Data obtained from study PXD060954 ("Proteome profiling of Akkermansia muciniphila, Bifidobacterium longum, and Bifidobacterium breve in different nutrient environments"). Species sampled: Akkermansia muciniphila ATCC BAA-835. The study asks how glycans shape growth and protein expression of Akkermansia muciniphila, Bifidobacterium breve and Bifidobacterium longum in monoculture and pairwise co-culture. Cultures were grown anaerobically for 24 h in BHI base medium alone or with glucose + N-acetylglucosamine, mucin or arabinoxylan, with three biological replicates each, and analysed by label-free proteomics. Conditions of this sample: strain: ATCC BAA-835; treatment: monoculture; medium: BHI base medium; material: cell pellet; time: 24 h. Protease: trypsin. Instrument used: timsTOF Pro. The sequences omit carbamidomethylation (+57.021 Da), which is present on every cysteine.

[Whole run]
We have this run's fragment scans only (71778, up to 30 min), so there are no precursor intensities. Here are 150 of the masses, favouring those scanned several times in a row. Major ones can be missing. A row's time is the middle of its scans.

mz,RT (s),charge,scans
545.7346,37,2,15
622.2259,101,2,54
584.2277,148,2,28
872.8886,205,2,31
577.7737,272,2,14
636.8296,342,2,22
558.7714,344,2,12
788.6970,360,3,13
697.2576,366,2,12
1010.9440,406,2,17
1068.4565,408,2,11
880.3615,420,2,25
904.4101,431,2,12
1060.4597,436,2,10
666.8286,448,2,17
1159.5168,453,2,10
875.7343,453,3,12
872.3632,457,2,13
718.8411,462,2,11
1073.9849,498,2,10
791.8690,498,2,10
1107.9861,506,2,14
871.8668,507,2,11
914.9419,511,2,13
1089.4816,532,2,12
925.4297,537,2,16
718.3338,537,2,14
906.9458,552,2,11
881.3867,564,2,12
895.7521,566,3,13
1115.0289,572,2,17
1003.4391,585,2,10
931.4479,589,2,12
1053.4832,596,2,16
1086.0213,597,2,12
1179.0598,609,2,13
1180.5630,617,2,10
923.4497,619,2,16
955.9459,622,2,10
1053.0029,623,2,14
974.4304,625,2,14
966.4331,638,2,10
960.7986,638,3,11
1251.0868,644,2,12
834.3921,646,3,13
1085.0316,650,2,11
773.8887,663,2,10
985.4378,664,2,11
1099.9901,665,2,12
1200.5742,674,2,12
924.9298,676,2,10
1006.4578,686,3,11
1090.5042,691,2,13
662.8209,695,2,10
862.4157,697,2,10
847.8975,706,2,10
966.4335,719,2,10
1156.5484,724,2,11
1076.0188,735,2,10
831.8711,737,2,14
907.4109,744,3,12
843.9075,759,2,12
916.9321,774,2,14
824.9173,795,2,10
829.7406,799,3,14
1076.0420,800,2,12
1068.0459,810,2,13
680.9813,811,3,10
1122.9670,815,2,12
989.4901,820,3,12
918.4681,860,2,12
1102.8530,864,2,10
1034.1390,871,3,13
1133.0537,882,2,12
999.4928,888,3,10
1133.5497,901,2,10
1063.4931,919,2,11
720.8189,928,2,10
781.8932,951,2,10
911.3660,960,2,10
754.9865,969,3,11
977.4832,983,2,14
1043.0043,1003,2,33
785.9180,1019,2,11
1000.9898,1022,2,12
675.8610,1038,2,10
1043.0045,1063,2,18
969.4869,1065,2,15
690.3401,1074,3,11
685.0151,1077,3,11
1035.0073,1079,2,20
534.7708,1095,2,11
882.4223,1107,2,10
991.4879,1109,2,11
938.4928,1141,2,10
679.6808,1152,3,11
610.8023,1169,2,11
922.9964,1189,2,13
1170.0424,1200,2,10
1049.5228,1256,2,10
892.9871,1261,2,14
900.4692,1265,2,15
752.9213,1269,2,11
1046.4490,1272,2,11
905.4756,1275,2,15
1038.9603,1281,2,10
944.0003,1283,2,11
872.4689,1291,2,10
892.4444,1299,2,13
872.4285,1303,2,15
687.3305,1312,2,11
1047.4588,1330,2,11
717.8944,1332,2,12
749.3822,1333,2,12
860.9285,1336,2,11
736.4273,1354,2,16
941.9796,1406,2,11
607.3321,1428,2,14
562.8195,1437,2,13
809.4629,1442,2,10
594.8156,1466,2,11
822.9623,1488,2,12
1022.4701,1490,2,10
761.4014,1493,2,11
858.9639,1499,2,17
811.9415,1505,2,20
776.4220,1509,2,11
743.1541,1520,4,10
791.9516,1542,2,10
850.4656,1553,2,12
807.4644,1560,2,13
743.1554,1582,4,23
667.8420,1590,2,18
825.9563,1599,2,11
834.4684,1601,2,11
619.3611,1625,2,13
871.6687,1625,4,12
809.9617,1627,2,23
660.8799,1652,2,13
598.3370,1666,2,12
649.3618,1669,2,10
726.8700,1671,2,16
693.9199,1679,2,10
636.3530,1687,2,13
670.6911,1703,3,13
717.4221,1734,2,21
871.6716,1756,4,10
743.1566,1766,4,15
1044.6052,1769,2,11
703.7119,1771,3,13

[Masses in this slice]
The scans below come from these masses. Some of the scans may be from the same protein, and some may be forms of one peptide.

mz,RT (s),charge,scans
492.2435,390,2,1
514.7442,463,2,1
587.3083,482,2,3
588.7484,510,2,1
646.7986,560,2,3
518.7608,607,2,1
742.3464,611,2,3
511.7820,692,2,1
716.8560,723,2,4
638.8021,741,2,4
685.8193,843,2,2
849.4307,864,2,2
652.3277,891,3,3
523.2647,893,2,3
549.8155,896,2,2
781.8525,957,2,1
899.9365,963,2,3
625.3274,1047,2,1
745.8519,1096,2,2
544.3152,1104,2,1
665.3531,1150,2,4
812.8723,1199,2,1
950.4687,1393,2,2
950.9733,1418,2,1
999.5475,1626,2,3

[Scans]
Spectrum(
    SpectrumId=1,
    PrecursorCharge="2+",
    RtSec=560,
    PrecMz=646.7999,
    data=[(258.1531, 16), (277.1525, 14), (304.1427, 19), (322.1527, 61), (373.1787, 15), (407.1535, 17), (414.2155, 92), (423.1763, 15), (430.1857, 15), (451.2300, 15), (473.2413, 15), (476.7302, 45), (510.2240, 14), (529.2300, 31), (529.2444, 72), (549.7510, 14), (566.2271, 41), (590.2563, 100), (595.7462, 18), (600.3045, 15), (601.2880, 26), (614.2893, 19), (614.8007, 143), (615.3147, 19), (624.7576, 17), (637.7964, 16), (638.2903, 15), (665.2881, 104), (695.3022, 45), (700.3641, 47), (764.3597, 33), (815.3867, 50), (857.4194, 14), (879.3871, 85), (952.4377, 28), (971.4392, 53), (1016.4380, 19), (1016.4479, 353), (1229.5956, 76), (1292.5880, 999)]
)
Labelled peaks: 322.1527 [y2], 566.2271 [y4], 665.2881 [y5], 764.3597 [y6], 879.3871 [y7], 1016.4479 [y8], 590.2563 [y9^2], 277.1525 [b2], 414.2155 [b3], 529.2444 [b4], 971.4392 [b8], 304.1427 [y2-H2O], 700.3641 [y6-CH4SO], 815.3867 [y7-CH4SO], 614.8007 [precursor-CH4SO^2], 637.7964 [precursor-H2O^2], 638.2903 [precursor-NH3^2], 1292.5880 [precursor], 451.2300 [HDVV internal]
Sequences that fit: {"LYHDVVEDM[+15.9949]R": "99%"}

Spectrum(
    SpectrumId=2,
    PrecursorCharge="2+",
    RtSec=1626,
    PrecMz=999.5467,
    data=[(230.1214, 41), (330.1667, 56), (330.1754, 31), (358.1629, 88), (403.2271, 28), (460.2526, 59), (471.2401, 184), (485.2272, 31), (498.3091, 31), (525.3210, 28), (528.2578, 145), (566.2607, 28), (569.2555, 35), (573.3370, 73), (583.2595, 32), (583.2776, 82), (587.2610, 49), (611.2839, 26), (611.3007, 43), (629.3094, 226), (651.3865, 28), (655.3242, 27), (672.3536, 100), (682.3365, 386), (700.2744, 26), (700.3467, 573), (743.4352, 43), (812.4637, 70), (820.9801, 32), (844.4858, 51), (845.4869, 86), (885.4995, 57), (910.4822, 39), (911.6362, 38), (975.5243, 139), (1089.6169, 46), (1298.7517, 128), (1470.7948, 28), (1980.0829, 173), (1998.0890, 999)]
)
Labelled peaks: 403.2271 [y3], 460.2526 [y4], 573.3370 [y5], 743.4352 [y7], 844.4858 [y8], 975.5243 [y9], 1298.7517 [y12], 820.9801 [y16^2], 885.4995 [y17^2], 358.1629 [b3], 471.2401 [b4], 528.2578 [b5], 629.3094 [b6], 700.3467 [b7], 910.4822 [b9], 812.4637 [y16-NH3^2], 611.3007 [b6-H2O], 682.3365 [b7-H2O], 330.1667 [a3], 672.3536 [a7], 1998.0890 [precursor]
Sequences that fit: {"VEELGTAPLLMTGLLGVER": "99%"}

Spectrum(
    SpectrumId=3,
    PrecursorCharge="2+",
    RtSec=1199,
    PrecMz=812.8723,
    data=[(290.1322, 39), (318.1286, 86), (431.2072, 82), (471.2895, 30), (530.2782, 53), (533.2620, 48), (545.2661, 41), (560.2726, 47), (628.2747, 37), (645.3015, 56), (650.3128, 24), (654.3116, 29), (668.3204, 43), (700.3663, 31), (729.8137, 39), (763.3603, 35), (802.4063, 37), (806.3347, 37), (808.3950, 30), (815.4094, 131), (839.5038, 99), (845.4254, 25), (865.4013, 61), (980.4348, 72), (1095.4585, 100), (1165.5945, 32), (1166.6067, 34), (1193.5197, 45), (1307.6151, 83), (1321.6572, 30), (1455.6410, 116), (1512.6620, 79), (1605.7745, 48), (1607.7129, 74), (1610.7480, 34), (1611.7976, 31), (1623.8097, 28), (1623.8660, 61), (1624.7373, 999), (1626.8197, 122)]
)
Labelled peaks: 533.2620 [y4], 808.3950 [y6], 865.4013 [y7], 980.4348 [y8], 1095.4585 [y9], 1307.6151 [y11], 654.3116 [y11^2], 318.1286 [b2], 431.2072 [b3], 530.2782 [b4], 645.3015 [b5], 1193.5197 [b10], 290.1322 [a2], 1624.7373 [precursor]
Sequences that fit: {"WMLVDDGFQTQER": "99%"}

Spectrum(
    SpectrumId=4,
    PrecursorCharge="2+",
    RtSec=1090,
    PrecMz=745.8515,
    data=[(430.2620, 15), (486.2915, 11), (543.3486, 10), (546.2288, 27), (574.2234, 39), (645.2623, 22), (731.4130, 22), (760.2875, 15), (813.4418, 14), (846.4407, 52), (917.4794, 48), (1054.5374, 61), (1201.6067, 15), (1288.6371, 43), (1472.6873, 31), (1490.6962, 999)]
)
Labelled peaks: 731.4130 [y6], 846.4407 [y7], 917.4794 [y8], 1054.5374 [y9], 1201.6067 [y10], 1288.6371 [y11], 574.2234 [b5], 645.2623 [b6], 760.2875 [b7], 546.2288 [a5], 1490.6962 [precursor]
Sequences that fit: {"SDSFHAN[+0.9840]GWSLIR": "99%"}

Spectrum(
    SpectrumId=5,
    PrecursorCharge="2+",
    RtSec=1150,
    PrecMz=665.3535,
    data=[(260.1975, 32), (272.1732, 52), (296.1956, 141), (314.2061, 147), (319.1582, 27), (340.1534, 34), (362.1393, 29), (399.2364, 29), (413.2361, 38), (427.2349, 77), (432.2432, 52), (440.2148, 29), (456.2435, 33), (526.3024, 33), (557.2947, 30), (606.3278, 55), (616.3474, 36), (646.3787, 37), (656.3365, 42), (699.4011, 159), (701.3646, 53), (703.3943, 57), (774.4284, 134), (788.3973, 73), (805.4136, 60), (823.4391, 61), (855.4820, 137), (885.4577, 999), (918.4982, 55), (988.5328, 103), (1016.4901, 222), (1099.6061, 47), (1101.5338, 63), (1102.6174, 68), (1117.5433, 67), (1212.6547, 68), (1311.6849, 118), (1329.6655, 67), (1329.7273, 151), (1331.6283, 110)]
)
Labelled peaks: 272.1732 [y2], 701.3646 [y6], 788.3973 [y7], 885.4577 [y8], 1016.4901 [y9], 1117.5433 [y10], 314.2061 [b3], 296.1956 [b3-H2O], 427.2349 [b4-H2O], 656.3365 [precursor-H2O^2]
Sequences that fit: {"VLTMPSGMQLPR": "99%"}

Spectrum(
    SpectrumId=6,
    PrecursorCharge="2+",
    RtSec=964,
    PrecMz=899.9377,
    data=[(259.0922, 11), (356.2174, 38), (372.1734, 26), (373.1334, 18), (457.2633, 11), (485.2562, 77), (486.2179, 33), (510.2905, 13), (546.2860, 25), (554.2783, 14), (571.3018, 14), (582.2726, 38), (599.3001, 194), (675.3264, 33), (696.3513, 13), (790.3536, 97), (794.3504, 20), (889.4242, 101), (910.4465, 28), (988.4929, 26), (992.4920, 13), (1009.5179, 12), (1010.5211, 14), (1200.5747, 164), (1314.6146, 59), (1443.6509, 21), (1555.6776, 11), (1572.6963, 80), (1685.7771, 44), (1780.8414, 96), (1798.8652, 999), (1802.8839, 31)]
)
Labelled peaks: 546.2860 [y4], 675.3264 [y5], 790.3536 [y6], 889.4242 [y7], 988.4929 [y8], 1200.5747 [y10], 1314.6146 [y11], 1443.6509 [y12], 1572.6963 [y13], 1685.7771 [y14], 356.2174 [b3], 485.2562 [b4], 599.3001 [b5], 696.3513 [b6], 910.4465 [b8], 1009.5179 [b9], 1555.6776 [y13-NH3], 582.2726 [b5-NH3], 794.3504 [b7-NH3], 992.4920 [b9-NH3], 457.2633 [a4], 571.3018 [a5], 1798.8652 [precursor], 259.0922 [EE internal], 372.1734 [LEE internal], 373.1334 [EEN internal], 486.2179 [LEEN internal], 1010.5211 [b9 13C]
Sequences that fit: {"ILEENPDVVDEEELR": "99%"}

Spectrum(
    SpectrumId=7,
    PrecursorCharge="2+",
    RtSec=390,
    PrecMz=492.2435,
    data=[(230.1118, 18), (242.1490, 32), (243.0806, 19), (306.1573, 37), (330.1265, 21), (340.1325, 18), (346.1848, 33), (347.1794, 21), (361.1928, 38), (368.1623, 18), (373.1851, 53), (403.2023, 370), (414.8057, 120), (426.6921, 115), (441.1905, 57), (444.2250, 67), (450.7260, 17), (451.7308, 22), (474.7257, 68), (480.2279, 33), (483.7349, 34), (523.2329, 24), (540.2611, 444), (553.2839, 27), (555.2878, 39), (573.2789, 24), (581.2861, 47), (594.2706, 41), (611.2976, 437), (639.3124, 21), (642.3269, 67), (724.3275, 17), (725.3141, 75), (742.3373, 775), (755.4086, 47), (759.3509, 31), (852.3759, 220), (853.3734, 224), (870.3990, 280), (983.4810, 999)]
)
Labelled peaks: 346.1848 [y4], 403.2023 [y5], 540.2611 [y6], 611.2976 [y7], 742.3373 [y8], 870.3990 [y9], 242.1490 [b2], 373.1851 [b3], 444.2250 [b4], 581.2861 [b5], 523.2329 [y6-NH3], 594.2706 [y7-NH3], 725.3141 [y8-NH3], 853.3734 [y9-NH3], 368.1623 [b8-NH3^2], 483.7349 [precursor-NH3^2], 983.4810 [precursor]
Sequences that fit: {"IQMAHGGGGR": "99%"}

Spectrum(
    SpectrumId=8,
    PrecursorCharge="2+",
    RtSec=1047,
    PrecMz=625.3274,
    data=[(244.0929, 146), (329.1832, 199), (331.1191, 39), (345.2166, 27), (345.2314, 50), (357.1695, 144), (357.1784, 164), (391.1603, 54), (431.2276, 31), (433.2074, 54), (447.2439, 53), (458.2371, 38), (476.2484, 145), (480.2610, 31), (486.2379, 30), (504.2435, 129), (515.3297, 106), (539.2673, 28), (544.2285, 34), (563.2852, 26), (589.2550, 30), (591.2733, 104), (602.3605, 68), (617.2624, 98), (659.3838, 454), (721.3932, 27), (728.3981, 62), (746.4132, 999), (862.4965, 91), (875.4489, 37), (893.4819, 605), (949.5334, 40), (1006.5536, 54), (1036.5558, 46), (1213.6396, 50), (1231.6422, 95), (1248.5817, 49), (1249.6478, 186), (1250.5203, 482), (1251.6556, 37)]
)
Labelled peaks: 515.3297 [y5], 602.3605 [y6], 659.3838 [y7], 746.4132 [y8], 893.4819 [y9], 447.2439 [y9^2], 1006.5536 [y10], 244.0929 [b3], 357.1784 [b4], 504.2435 [b5], 591.2733 [b6], 728.3981 [y8-H2O], 486.2379 [b5-H2O], 329.1832 [a4], 476.2484 [a5], 563.2852 [a6], 1249.6478 [precursor], 433.2074 [GDLF internal]
Sequences that fit: {"AGDLFSGSGIVAR": "99%"}

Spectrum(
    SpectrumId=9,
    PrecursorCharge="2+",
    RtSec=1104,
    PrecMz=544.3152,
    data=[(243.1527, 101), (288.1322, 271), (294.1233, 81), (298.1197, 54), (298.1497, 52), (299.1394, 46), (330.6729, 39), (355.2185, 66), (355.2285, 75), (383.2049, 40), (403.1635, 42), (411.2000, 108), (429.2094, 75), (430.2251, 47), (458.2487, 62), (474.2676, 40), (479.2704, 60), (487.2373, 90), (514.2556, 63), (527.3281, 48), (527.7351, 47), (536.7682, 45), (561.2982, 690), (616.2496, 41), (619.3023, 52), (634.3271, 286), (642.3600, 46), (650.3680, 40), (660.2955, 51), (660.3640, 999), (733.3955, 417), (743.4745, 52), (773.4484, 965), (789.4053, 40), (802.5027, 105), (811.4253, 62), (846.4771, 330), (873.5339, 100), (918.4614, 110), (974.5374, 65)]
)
Labelled peaks: 634.3271 [y5], 733.3955 [y6], 846.4771 [y7], 974.5374 [y8], 355.2285 [b3], 383.2049 [y3-NH3]
Sequences that fit: {"LQLVSFQPR": "80%"}
Probable co-eluting peptide: EWLVSEGLR (2+), giving 429.2094 [b3], 474.2676 [y4], 561.2982 [y5], 660.3640 [y6], 773.4484 [y7]

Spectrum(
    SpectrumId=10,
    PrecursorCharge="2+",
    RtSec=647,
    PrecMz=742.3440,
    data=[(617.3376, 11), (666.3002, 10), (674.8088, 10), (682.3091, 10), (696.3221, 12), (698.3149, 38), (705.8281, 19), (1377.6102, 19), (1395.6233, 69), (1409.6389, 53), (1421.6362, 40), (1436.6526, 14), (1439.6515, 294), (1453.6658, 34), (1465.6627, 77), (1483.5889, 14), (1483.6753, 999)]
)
Labelled peaks: no assignments
Sequences that fit: not identified

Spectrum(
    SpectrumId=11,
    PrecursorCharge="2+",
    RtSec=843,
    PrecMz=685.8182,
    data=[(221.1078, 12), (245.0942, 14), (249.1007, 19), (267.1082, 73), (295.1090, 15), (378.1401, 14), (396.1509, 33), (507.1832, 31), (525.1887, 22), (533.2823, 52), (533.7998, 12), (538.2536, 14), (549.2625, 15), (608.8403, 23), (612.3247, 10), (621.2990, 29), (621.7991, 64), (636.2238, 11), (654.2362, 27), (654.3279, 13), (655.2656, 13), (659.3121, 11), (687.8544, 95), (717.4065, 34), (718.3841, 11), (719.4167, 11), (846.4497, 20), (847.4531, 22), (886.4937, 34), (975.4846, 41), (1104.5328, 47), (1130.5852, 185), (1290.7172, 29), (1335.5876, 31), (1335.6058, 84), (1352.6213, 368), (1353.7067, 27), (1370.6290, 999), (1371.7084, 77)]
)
Labelled peaks: 533.2823 [y4], 717.4065 [y6], 846.4497 [y7], 975.4846 [y8], 1104.5328 [y9], 621.2990 [y10^2], 267.1082 [b2], 396.1509 [b3], 525.1887 [b4], 654.2362 [b5], 249.1007 [b2-H2O], 378.1401 [b3-H2O], 507.1832 [b4-H2O], 636.2238 [b5-H2O], 1370.6290 [precursor]
Sequences that fit: {"EHEEEALNLMR": "99%"}

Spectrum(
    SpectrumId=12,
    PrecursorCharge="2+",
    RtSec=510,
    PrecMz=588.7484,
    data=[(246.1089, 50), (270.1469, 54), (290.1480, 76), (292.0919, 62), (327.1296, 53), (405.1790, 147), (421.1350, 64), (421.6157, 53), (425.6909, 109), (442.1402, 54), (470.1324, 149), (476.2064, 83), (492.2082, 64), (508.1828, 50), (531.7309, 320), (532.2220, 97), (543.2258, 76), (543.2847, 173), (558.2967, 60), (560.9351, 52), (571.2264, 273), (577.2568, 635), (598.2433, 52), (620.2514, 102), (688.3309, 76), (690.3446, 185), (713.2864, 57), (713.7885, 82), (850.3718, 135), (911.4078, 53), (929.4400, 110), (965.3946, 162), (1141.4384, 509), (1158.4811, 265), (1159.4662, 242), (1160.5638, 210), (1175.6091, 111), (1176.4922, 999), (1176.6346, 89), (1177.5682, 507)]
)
Labelled peaks: 290.1480 [y2], 405.1790 [y3], 476.2064 [y4], 577.2568 [y5], 690.3446 [y6], 850.3718 [y7], 425.6909 [y7^2], 965.3946 [y8], 531.7309 [y9^2], 327.1296 [b3], 470.1324 [b4-NH3], 1176.4922 [precursor]
Sequences that fit: {"NPDCITADDR": "99%"}

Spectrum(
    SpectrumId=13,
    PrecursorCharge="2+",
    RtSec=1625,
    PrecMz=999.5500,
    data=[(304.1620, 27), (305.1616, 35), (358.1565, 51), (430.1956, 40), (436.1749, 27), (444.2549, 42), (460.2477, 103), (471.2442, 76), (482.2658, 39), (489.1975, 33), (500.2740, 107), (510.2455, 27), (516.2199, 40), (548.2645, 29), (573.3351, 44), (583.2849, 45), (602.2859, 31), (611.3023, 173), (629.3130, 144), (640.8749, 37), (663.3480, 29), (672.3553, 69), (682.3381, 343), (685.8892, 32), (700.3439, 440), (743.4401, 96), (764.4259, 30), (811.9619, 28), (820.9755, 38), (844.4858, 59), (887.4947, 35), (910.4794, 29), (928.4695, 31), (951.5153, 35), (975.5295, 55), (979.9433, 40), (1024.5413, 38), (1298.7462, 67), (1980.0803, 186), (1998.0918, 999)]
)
Same precursor as scan 2 and at about the same time. Recurring here: that scan's b9, y4, y5, y7, y8, y9, y12 and y16^2.
Labelled peaks: 304.1620 [y2], 460.2477 [y4], 573.3351 [y5], 743.4401 [y7], 844.4858 [y8], 975.5295 [y9], 1298.7462 [y12], 764.4259 [y15^2], 820.9755 [y16^2], 358.1565 [b3], 471.2442 [b4], 629.3130 [b6], 700.3439 [b7], 910.4794 [b9], 640.8749 [y12-H2O^2], 811.9619 [y16-H2O^2], 611.3023 [b6-H2O], 682.3381 [b7-H2O], 672.3553 [a7], 1998.0918 [precursor]
Sequences that fit: {"VEELGTAPLLMTGLLGVER": "99%"}

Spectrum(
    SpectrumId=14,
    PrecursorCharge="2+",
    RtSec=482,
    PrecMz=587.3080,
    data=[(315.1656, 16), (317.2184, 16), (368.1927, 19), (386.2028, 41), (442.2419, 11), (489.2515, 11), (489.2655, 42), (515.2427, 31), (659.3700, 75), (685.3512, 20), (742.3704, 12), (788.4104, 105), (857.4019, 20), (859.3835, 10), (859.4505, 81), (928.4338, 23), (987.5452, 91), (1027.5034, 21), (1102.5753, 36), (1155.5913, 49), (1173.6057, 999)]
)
Labelled peaks: no assignments
Sequences that fit: unassigned

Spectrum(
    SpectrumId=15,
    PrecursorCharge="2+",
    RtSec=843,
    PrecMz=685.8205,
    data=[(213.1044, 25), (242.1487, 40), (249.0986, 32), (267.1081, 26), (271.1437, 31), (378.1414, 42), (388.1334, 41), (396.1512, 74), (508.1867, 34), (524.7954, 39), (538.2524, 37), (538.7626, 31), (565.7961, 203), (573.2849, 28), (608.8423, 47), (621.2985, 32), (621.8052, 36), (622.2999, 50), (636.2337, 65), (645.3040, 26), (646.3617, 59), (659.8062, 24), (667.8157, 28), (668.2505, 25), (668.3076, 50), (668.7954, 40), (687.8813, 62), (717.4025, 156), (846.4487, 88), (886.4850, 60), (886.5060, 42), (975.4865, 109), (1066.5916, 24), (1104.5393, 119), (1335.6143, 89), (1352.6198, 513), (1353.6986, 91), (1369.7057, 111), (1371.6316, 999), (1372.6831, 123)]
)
The same precursor as scan 11 and at about the same time. Recurring here: scan 11's b2, b3, y6, y7, y8, y9 and y10^2.
Labelled peaks: 646.3617 [y5], 717.4025 [y6], 846.4487 [y7], 975.4865 [y8], 1104.5393 [y9], 621.2985 [y10^2], 267.1081 [b2], 396.1512 [b3], 249.0986 [b2-H2O], 378.1414 [b3-H2O], 636.2337 [b5-H2O], 388.1334 [EEE internal], 621.8052 [y10^2 13C]
Sequences that fit: {"EHEEEALNLMR": "99%"}

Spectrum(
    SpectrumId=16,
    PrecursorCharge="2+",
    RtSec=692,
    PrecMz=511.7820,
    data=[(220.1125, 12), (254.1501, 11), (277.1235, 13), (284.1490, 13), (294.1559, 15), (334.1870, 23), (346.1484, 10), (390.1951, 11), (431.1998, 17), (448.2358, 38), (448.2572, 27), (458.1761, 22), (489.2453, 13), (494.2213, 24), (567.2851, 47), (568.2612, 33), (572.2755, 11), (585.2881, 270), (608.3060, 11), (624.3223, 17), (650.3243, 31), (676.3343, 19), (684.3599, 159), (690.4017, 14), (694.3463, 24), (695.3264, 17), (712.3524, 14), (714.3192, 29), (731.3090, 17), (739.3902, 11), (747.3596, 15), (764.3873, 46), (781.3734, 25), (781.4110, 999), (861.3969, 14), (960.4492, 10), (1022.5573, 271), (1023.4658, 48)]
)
Labelled peaks: 448.2358 [y3], 585.2881 [y4], 684.3599 [y5], 781.4110 [y6], 431.1998 [y3-NH3], 567.2851 [y4-H2O], 568.2612 [y4-NH3], 764.3873 [y6-NH3], 1022.5573 [precursor], 334.1870 [PVH internal], 494.2213 [PVHC internal]
Sequences that fit: {"AGIPVHCLR": "99%"}

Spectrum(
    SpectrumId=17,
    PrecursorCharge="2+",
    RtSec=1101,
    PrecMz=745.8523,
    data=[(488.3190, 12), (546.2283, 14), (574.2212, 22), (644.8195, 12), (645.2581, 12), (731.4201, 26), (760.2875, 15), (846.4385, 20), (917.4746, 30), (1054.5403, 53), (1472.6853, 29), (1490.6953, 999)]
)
The same precursor as scan 4 and at about the same time. Recurring here: that scan's b5, b6, b7, y6, y7, y8 and y9.
Labelled peaks: 488.3190 [y4], 731.4201 [y6], 846.4385 [y7], 917.4746 [y8], 1054.5403 [y9], 644.8195 [y11^2], 574.2212 [b5], 645.2581 [b6], 760.2875 [b7], 546.2283 [a5], 1490.6953 [precursor]
Sequences that fit: {"SDSFHAN[+0.9840]GWSLIR": "99%"}

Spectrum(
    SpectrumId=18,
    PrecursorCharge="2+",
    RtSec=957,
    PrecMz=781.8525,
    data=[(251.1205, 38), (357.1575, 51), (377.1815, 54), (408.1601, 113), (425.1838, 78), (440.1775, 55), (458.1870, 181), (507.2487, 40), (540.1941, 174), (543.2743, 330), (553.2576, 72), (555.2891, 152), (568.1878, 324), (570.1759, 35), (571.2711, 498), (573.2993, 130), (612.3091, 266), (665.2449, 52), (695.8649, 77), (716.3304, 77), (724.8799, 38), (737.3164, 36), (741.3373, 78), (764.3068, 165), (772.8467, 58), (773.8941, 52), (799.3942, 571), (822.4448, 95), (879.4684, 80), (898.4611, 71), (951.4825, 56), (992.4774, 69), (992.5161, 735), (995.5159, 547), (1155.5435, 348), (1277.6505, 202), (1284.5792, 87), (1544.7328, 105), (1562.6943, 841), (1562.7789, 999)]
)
Labelled peaks: 377.1815 [y3], 573.2993 [y5], 799.3942 [y7], 898.4611 [y8], 995.5159 [y9], 1155.5435 [y10], 1284.5792 [y11], 716.3304 [y12^2], 408.1601 [b3], 568.1878 [b4], 665.2449 [b5], 764.3068 [b6], 555.2891 [y5-H2O], 251.1205 [a2], 540.1941 [a4], 772.8467 [precursor-H2O^2], 1562.6943 [precursor], 357.1575 [CPV internal]
Sequences that fit: {"MFECPVPEPVSDR": "99%"}

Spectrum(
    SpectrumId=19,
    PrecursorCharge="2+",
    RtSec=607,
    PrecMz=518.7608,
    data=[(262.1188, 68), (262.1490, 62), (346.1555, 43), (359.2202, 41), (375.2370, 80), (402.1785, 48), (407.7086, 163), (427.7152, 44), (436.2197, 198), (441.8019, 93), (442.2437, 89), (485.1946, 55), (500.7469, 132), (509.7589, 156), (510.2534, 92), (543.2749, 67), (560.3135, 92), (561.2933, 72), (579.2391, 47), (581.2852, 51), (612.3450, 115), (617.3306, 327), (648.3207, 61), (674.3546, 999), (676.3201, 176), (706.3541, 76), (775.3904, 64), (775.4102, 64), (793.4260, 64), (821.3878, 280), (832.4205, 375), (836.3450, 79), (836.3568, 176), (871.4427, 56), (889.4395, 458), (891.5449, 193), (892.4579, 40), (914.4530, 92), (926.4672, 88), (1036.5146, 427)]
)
Labelled peaks: 262.1490 [y2], 375.2370 [y3], 560.3135 [y5], 617.3306 [y6], 674.3546 [y7], 775.4102 [y8], 832.4205 [y9], 889.4395 [y10], 262.1188 [b3], 543.2749 [y5-NH3], 407.7086 [y9-H2O^2], 871.4427 [y10-H2O], 436.2197 [y10-H2O^2], 402.1785 [b5-H2O], 509.7589 [precursor-H2O^2], 510.2534 [precursor-NH3^2], 1036.5146 [precursor]
Sequences that fit: {"FGGTGGNALSR": "99%"}

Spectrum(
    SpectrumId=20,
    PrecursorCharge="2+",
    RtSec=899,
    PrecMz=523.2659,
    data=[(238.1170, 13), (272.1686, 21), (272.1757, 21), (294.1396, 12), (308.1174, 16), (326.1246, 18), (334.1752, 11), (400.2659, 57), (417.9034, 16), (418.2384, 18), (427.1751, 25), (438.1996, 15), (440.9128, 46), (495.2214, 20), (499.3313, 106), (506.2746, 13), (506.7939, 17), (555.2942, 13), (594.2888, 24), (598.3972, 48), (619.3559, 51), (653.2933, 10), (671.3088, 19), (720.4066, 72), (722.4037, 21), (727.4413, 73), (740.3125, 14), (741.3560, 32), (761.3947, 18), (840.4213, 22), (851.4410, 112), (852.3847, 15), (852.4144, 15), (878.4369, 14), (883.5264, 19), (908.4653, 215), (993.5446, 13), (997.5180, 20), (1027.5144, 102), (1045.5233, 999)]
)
Labelled peaks: 506.2746 [y4], 619.3559 [y5], 720.4066 [y6], 851.4410 [y7], 908.4653 [y8], 326.1246 [b3], 427.1751 [b4], 671.3088 [b6], 308.1174 [b3-H2O], 653.2933 [b6-H2O], 740.3125 [b7-H2O], 1045.5233 [precursor]
Sequences that fit: {"HGMTIMSLR": "99%"}

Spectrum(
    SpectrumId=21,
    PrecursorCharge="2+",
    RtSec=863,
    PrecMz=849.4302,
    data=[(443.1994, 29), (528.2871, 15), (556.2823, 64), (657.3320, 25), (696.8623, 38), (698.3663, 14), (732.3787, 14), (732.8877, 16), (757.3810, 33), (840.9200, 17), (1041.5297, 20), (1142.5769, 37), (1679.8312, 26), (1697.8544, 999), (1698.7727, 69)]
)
Labelled peaks: 757.3810 [y6], 1041.5297 [y10], 1142.5769 [y11], 696.8623 [y13^2], 732.3787 [y14^2], 443.1994 [b4], 556.2823 [b5], 657.3320 [b6], 528.2871 [a5], 840.9200 [precursor-NH3^2], 1697.8544 [precursor]
Sequences that fit: {"AYAHITGGGLPENLER": "90%"}

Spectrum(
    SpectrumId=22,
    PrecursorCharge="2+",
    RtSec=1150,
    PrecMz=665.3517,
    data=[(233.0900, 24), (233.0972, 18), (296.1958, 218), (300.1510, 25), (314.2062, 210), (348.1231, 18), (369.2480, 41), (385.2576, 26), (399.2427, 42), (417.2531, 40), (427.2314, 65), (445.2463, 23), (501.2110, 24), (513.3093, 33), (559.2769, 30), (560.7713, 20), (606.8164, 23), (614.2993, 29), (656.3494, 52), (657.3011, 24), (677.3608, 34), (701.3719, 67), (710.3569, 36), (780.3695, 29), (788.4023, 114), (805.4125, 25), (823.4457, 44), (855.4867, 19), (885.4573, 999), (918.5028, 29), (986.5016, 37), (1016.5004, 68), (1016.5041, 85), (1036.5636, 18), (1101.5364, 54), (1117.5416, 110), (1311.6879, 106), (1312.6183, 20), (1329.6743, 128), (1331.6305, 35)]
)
The same precursor as scan 5 and at about the same time. Shared peaks include scan 5's b3, y6, y7, y8, y9 and y10.
Labelled peaks: 385.2576 [y3], 513.3093 [y4], 701.3719 [y6], 788.4023 [y7], 885.4573 [y8], 1016.5004 [y9], 1117.5416 [y10], 559.2769 [y10^2], 314.2062 [b3], 445.2463 [b4], 606.8164 [y11-H2O^2], 296.1958 [b3-H2O], 427.2314 [b4-H2O], 417.2531 [a4], 656.3494 [precursor-H2O^2], 501.2110 [PSGMQ internal]
Sequences that fit: {"VLTMPSGMQLPR": "99%"}

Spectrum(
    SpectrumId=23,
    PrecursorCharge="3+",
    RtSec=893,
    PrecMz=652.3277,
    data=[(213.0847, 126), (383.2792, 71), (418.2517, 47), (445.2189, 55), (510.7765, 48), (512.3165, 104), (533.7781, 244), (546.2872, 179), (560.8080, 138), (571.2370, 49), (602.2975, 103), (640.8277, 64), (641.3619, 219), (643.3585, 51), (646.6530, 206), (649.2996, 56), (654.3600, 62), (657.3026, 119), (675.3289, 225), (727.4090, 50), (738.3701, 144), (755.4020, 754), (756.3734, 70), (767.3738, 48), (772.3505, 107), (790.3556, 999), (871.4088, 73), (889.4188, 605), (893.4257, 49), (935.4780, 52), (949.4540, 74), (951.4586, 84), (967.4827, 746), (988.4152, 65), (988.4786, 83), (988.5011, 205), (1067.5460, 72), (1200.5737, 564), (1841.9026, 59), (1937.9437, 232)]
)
Compared with scan 6, this peptide measures about 156.10 Da heavier. The peaks in common include that scan's y4, y5, y6, y7, y8 and y10. Shifted by that mass: scan 6's b3 to 512.3165 (b4 here), b4 to 641.3619 (b5 here), b5 to 755.4020 (b6 here).
Labelled peaks: 546.2872 [y4], 675.3289 [y5], 790.3556 [y6], 889.4188 [y7], 445.2189 [y7^2], 988.5011 [y8], 1200.5737 [y10], 383.2792 [b3], 512.3165 [b4], 641.3619 [b5], 755.4020 [b6], 967.4827 [b8], 533.7781 [b9^2], 640.8277 [b11^2], 772.3505 [y6-H2O], 871.4088 [y7-H2O], 649.2996 [y11-NH3^2], 738.3701 [b6-NH3], 727.4090 [a6], 646.6530 [precursor-NH3^3], 213.0847 [PD internal]
Sequences that fit: {"RILEENPDVVDEEELR": "99%"}

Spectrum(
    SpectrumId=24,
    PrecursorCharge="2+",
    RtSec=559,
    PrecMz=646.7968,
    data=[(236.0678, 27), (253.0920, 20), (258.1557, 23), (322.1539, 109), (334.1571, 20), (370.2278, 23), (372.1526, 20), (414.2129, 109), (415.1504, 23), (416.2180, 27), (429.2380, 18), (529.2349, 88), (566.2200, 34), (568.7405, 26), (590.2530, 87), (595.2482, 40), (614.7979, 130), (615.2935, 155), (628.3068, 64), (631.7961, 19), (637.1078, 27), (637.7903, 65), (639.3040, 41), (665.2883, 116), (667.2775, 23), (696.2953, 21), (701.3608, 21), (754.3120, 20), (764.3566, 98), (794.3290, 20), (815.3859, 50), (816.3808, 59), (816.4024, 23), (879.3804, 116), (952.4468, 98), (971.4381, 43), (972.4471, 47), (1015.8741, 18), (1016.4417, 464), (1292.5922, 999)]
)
The same precursor as scan 1 and at about the same time. Shared peaks include that scan's b8, y2, y4, y5, y6, y7, y8 and y9^2.
Labelled peaks: 322.1539 [y2], 566.2200 [y4], 665.2883 [y5], 764.3566 [y6], 879.3804 [y7], 1016.4417 [y8], 590.2530 [y9^2], 414.2129 [b3], 529.2349 [b4], 628.3068 [b5], 971.4381 [b8], 258.1557 [y2-CH4SO], 815.3859 [y7-CH4SO], 952.4468 [y8-CH4SO], 614.7979 [precursor-CH4SO^2], 637.7903 [precursor-H2O^2], 1292.5922 [precursor], 253.0920 [HD internal], 972.4471 [b8 13C]
Sequences that fit: {"LYHDVVEDM[+15.9949]R": "99%"}

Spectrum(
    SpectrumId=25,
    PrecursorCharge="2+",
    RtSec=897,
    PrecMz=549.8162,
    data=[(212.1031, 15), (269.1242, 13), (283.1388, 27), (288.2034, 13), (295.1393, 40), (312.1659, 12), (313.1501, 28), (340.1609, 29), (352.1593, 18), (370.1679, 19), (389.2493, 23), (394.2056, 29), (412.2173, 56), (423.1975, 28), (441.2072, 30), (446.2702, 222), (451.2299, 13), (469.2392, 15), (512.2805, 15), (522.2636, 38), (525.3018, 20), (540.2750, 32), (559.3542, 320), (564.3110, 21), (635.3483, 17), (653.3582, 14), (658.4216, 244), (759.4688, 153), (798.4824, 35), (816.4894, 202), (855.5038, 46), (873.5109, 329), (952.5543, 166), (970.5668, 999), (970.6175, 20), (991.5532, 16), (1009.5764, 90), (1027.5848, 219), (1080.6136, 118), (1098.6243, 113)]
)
Labelled peaks: 288.2034 [y2], 389.2493 [y3], 446.2702 [y4], 559.3542 [y5], 658.4216 [y6], 759.4688 [y7], 816.4894 [y8], 873.5109 [y9], 970.5668 [y10], 1027.5848 [y11], 283.1388 [b4], 340.1609 [b5], 441.2072 [b6], 540.2750 [b7], 653.3582 [b8], 798.4824 [y8-H2O], 855.5038 [y9-H2O], 952.5543 [y10-H2O], 1009.5764 [y11-H2O], 423.1975 [b6-H2O], 522.2636 [b7-H2O], 635.3483 [b8-H2O], 312.1659 [a5], 512.2805 [a7], 1098.6243 [precursor], 212.1031 [GPG internal], 269.1242 [GPGG internal], 313.1501 [PGGT internal], 412.2173 [PGGTV internal], 525.3018 [PGGTVI internal]
Sequences that fit: {"AGPGGTVIGTLR": "99%"}

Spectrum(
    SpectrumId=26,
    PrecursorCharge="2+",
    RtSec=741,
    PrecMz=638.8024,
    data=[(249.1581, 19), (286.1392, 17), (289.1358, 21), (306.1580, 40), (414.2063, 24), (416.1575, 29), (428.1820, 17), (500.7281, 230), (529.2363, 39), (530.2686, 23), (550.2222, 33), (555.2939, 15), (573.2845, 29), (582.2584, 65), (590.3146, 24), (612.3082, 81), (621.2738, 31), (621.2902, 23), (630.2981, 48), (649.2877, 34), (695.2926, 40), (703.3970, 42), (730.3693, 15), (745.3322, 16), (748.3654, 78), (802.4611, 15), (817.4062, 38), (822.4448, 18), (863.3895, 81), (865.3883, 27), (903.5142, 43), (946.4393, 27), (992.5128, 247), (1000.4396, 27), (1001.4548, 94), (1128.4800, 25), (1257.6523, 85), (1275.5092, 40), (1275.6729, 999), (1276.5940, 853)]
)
Against scan 24, this peptide measures about 15.99 Da lighter. Shared peaks include that scan's b3 and b4. Moved by the same mass: scan 24's y2 to 306.1580, y4 to 550.2222, y5 to 649.2877, y6 to 748.3654, y7 to 863.3895.
Labelled peaks: 306.1580 [y2], 550.2222 [y4], 649.2877 [y5], 748.3654 [y6], 863.3895 [y7], 1000.4396 [y8], 500.7281 [y8^2], 582.2584 [y9^2], 414.2063 [b3], 529.2363 [b4], 289.1358 [y2-NH3], 730.3693 [y6-H2O], 249.1581 [a2], 630.2981 [precursor-NH3^2], 1276.5940 [precursor]
Sequences that fit: {"LYHDVVEDMR": "99%"}

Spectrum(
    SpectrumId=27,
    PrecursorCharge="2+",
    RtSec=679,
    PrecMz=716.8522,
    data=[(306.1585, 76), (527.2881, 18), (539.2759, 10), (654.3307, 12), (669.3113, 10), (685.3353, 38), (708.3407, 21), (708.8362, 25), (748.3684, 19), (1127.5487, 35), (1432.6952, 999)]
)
Relative to scan 26, this peptide measures about 156.10 Da heavier. Recurring here: scan 26's y2 and y6. Shifted by that mass: that scan's b4 to 685.3353 (b5 here).
Labelled peaks: 306.1585 [y2], 748.3684 [y6], 685.3353 [b5], 1127.5487 [b9], 708.3407 [precursor-NH3^2], 1432.6952 [precursor], 708.8362 [precursor-NH3^2 13C]
Sequences that fit: {"RLYHDVVEDMR": "60%"}

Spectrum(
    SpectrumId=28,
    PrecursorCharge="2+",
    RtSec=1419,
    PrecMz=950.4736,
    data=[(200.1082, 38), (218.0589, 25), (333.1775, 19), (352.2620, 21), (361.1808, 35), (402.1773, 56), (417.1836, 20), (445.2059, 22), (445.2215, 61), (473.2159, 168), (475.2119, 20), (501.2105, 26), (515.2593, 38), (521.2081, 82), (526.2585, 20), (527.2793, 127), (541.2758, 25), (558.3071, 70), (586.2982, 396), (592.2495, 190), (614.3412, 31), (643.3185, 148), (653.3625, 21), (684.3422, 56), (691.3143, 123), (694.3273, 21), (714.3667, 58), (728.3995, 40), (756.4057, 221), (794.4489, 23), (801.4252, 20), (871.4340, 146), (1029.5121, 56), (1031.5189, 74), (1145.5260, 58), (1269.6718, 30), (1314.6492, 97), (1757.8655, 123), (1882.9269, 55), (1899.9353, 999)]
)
Labelled peaks: 361.1808 [y3], 521.2081 [y4], 592.2495 [y5], 691.3143 [y6], 1029.5121 [y9], 515.2593 [y9^2], 1314.6492 [y12], 714.3667 [y13^2], 1757.8655 [y16], 473.2159 [b5], 586.2982 [b6], 643.3185 [b7], 756.4057 [b8], 871.4340 [b9], 445.2215 [a5], 558.3071 [a6], 1899.9353 [precursor], 218.0589 [CG internal], 402.1773 [ACGL internal]
Sequences that fit: {"AACGLLGLDPLQVACEGR": "99%"}

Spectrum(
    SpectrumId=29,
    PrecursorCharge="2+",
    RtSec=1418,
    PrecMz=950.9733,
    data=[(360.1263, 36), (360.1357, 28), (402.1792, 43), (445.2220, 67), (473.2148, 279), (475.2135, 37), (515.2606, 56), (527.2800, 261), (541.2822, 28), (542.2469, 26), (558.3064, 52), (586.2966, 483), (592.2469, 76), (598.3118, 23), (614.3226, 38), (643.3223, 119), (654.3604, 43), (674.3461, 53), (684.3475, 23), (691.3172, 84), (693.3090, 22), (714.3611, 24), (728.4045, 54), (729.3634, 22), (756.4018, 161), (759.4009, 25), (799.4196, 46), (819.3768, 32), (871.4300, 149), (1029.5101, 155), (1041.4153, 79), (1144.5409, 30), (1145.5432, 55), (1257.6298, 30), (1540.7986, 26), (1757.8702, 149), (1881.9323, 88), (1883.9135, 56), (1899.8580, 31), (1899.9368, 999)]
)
Labelled peaks: 592.2469 [y5], 691.3172 [y6], 819.3768 [y7], 1029.5101 [y9], 515.2606 [y9^2], 1144.5409 [y10], 1257.6298 [y11], 714.3611 [y13^2], 1540.7986 [y14], 799.4196 [y15^2], 1757.8702 [y16], 360.1357 [b4], 473.2148 [b5], 586.2966 [b6], 643.3223 [b7], 756.4018 [b8], 871.4300 [b9], 445.2220 [a5], 558.3064 [a6], 1899.9368 [precursor], 402.1792 [ACGL internal], 1145.5432 [y10 13C]
Sequences that fit: {"AACGLLGLDPLQVACEGR as its M+1 isotope": "99%"}

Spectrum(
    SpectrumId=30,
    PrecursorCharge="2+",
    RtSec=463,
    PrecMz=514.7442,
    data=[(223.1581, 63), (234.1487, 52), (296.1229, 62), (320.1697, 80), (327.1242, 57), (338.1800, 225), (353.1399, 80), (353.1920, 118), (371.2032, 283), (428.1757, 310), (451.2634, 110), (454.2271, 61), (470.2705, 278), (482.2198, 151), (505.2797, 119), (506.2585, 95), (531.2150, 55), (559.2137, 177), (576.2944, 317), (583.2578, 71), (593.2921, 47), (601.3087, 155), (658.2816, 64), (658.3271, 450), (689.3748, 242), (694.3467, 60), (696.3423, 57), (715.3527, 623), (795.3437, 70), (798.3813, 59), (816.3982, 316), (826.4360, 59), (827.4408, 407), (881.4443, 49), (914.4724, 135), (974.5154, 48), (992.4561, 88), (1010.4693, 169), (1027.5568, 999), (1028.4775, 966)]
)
Labelled peaks: 371.2032 [y3], 470.2705 [y4], 601.3087 [y5], 658.3271 [y6], 715.3527 [y7], 816.3982 [y8], 428.1757 [b5], 559.2137 [b6], 658.2816 [b7], 795.3437 [b8], 353.1920 [y3-H2O], 798.3813 [y8-H2O], 296.1229 [b3-H2O], 353.1399 [b4-H2O], 1028.4775 [precursor]
Sequences that fit: {"[-17.0265]-QTTGGMVHSK": "99%"}

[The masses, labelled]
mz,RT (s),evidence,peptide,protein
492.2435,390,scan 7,IQMAHGGGGR,Hydrogenase expression/formation protein HypE (B2UKV3)
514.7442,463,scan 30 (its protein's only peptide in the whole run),[-17.0265]-QTTGGMVHSK,Uncharacterized protein (B2UMJ1) (rests on one peptide)
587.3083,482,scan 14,unlabelled,-
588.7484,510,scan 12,NPDCITADDR,site-specific DNA-methyltransferase (adenine-specific) (B2UNK3)
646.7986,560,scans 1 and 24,LYHDVVEDM[+15.9949]R,Phosphoribosylformylglycinamidine cyclo-ligase (B2UNI3)
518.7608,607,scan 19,FGGTGGNALSR,site-specific DNA-methyltransferase (adenine-specific) (B2UNK3)
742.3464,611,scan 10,unlabelled,-
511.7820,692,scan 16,AGIPVHCLR,Hydrogenase expression/formation protein HypE (B2UKV3)
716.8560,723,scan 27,RLYHDVVEDMR (uncertain),"Phosphoribosylformylglycinamidine cyclo-ligase (B2UNI3), if the peptide is right"
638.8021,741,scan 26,LYHDVVEDMR,Phosphoribosylformylglycinamidine cyclo-ligase (B2UNI3)
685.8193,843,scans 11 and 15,EHEEEALNLMR,Hydrogenase expression/formation protein HypE (B2UKV3)
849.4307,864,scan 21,AYAHITGGGLPENLER,Phosphoribosylformylglycinamidine cyclo-ligase (B2UNI3)
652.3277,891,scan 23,RILEENPDVVDEEELR,Phosphoribosylformylglycinamidine cyclo-ligase (B2UNI3)
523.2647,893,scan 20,HGMTIMSLR,Hydrogenase expression/formation protein HypE (B2UKV3)
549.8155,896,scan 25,AGPGGTVIGTLR,Phosphoribosylformylglycinamidine cyclo-ligase (B2UNI3)
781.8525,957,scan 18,MFECPVPEPVSDR,Hydrogenase expression/formation protein HypE (B2UKV3)
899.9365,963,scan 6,ILEENPDVVDEEELR,Phosphoribosylformylglycinamidine cyclo-ligase (B2UNI3)
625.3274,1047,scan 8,AGDLFSGSGIVAR,site-specific DNA-methyltransferase (adenine-specific) (B2UNK3)
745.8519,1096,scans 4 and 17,SDSFHAN[+0.9840]GWSLIR,Phosphoribosylformylglycinamidine cyclo-ligase (B2UNI3)
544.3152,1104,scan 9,LQLVSFQPR (uncertain),"Raffinose synthase (B2UNY5), if the peptide is right"
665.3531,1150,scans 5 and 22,VLTMPSGMQLPR,Hydrogenase expression/formation protein HypE (B2UKV3)
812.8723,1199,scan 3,WMLVDDGFQTQER,Raffinose synthase (B2UNY5)
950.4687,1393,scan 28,AACGLLGLDPLQVACEGR,Hydrogenase expression/formation protein HypE (B2UKV3)
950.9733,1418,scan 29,AACGLLGLDPLQVACEGR as its M+1 isotope,Hydrogenase expression/formation protein HypE (B2UKV3)
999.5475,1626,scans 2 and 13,VEELGTAPLLMTGLLGVER,Hydrogenase expression/formation protein HypE (B2UKV3)

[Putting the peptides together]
- Scans 1, 4, 6, 17, 21, 23, 24, 25 and 26: 6 peptides of Phosphoribosylformylglycinamidine cyclo-ligase (Amuc_0457, B2UNI3). These scans cover residues 186-214, 222-231, 239-254 and 310-321 of its 333 residues. Scan 27 may belong here too.
- Scans 2, 5, 7, 11, 13, 15, 16, 18, 20, 22, 28 and 29: 8 peptides of Hydrogenase expression/formation protein HypE (Amuc_1402, B2UKV3). These scans cover residues 1-23, 184-192, 218-226, 263-280, 288-298 and 312-342 of its 344 residues.
- Scans 8, 12 and 19: 3 peptides of site-specific DNA-methyltransferase (adenine-specific) (Amuc_1905, B2UNK3). These scans cover residues 44-56, 121-130 and 190-200 of its 364 residues.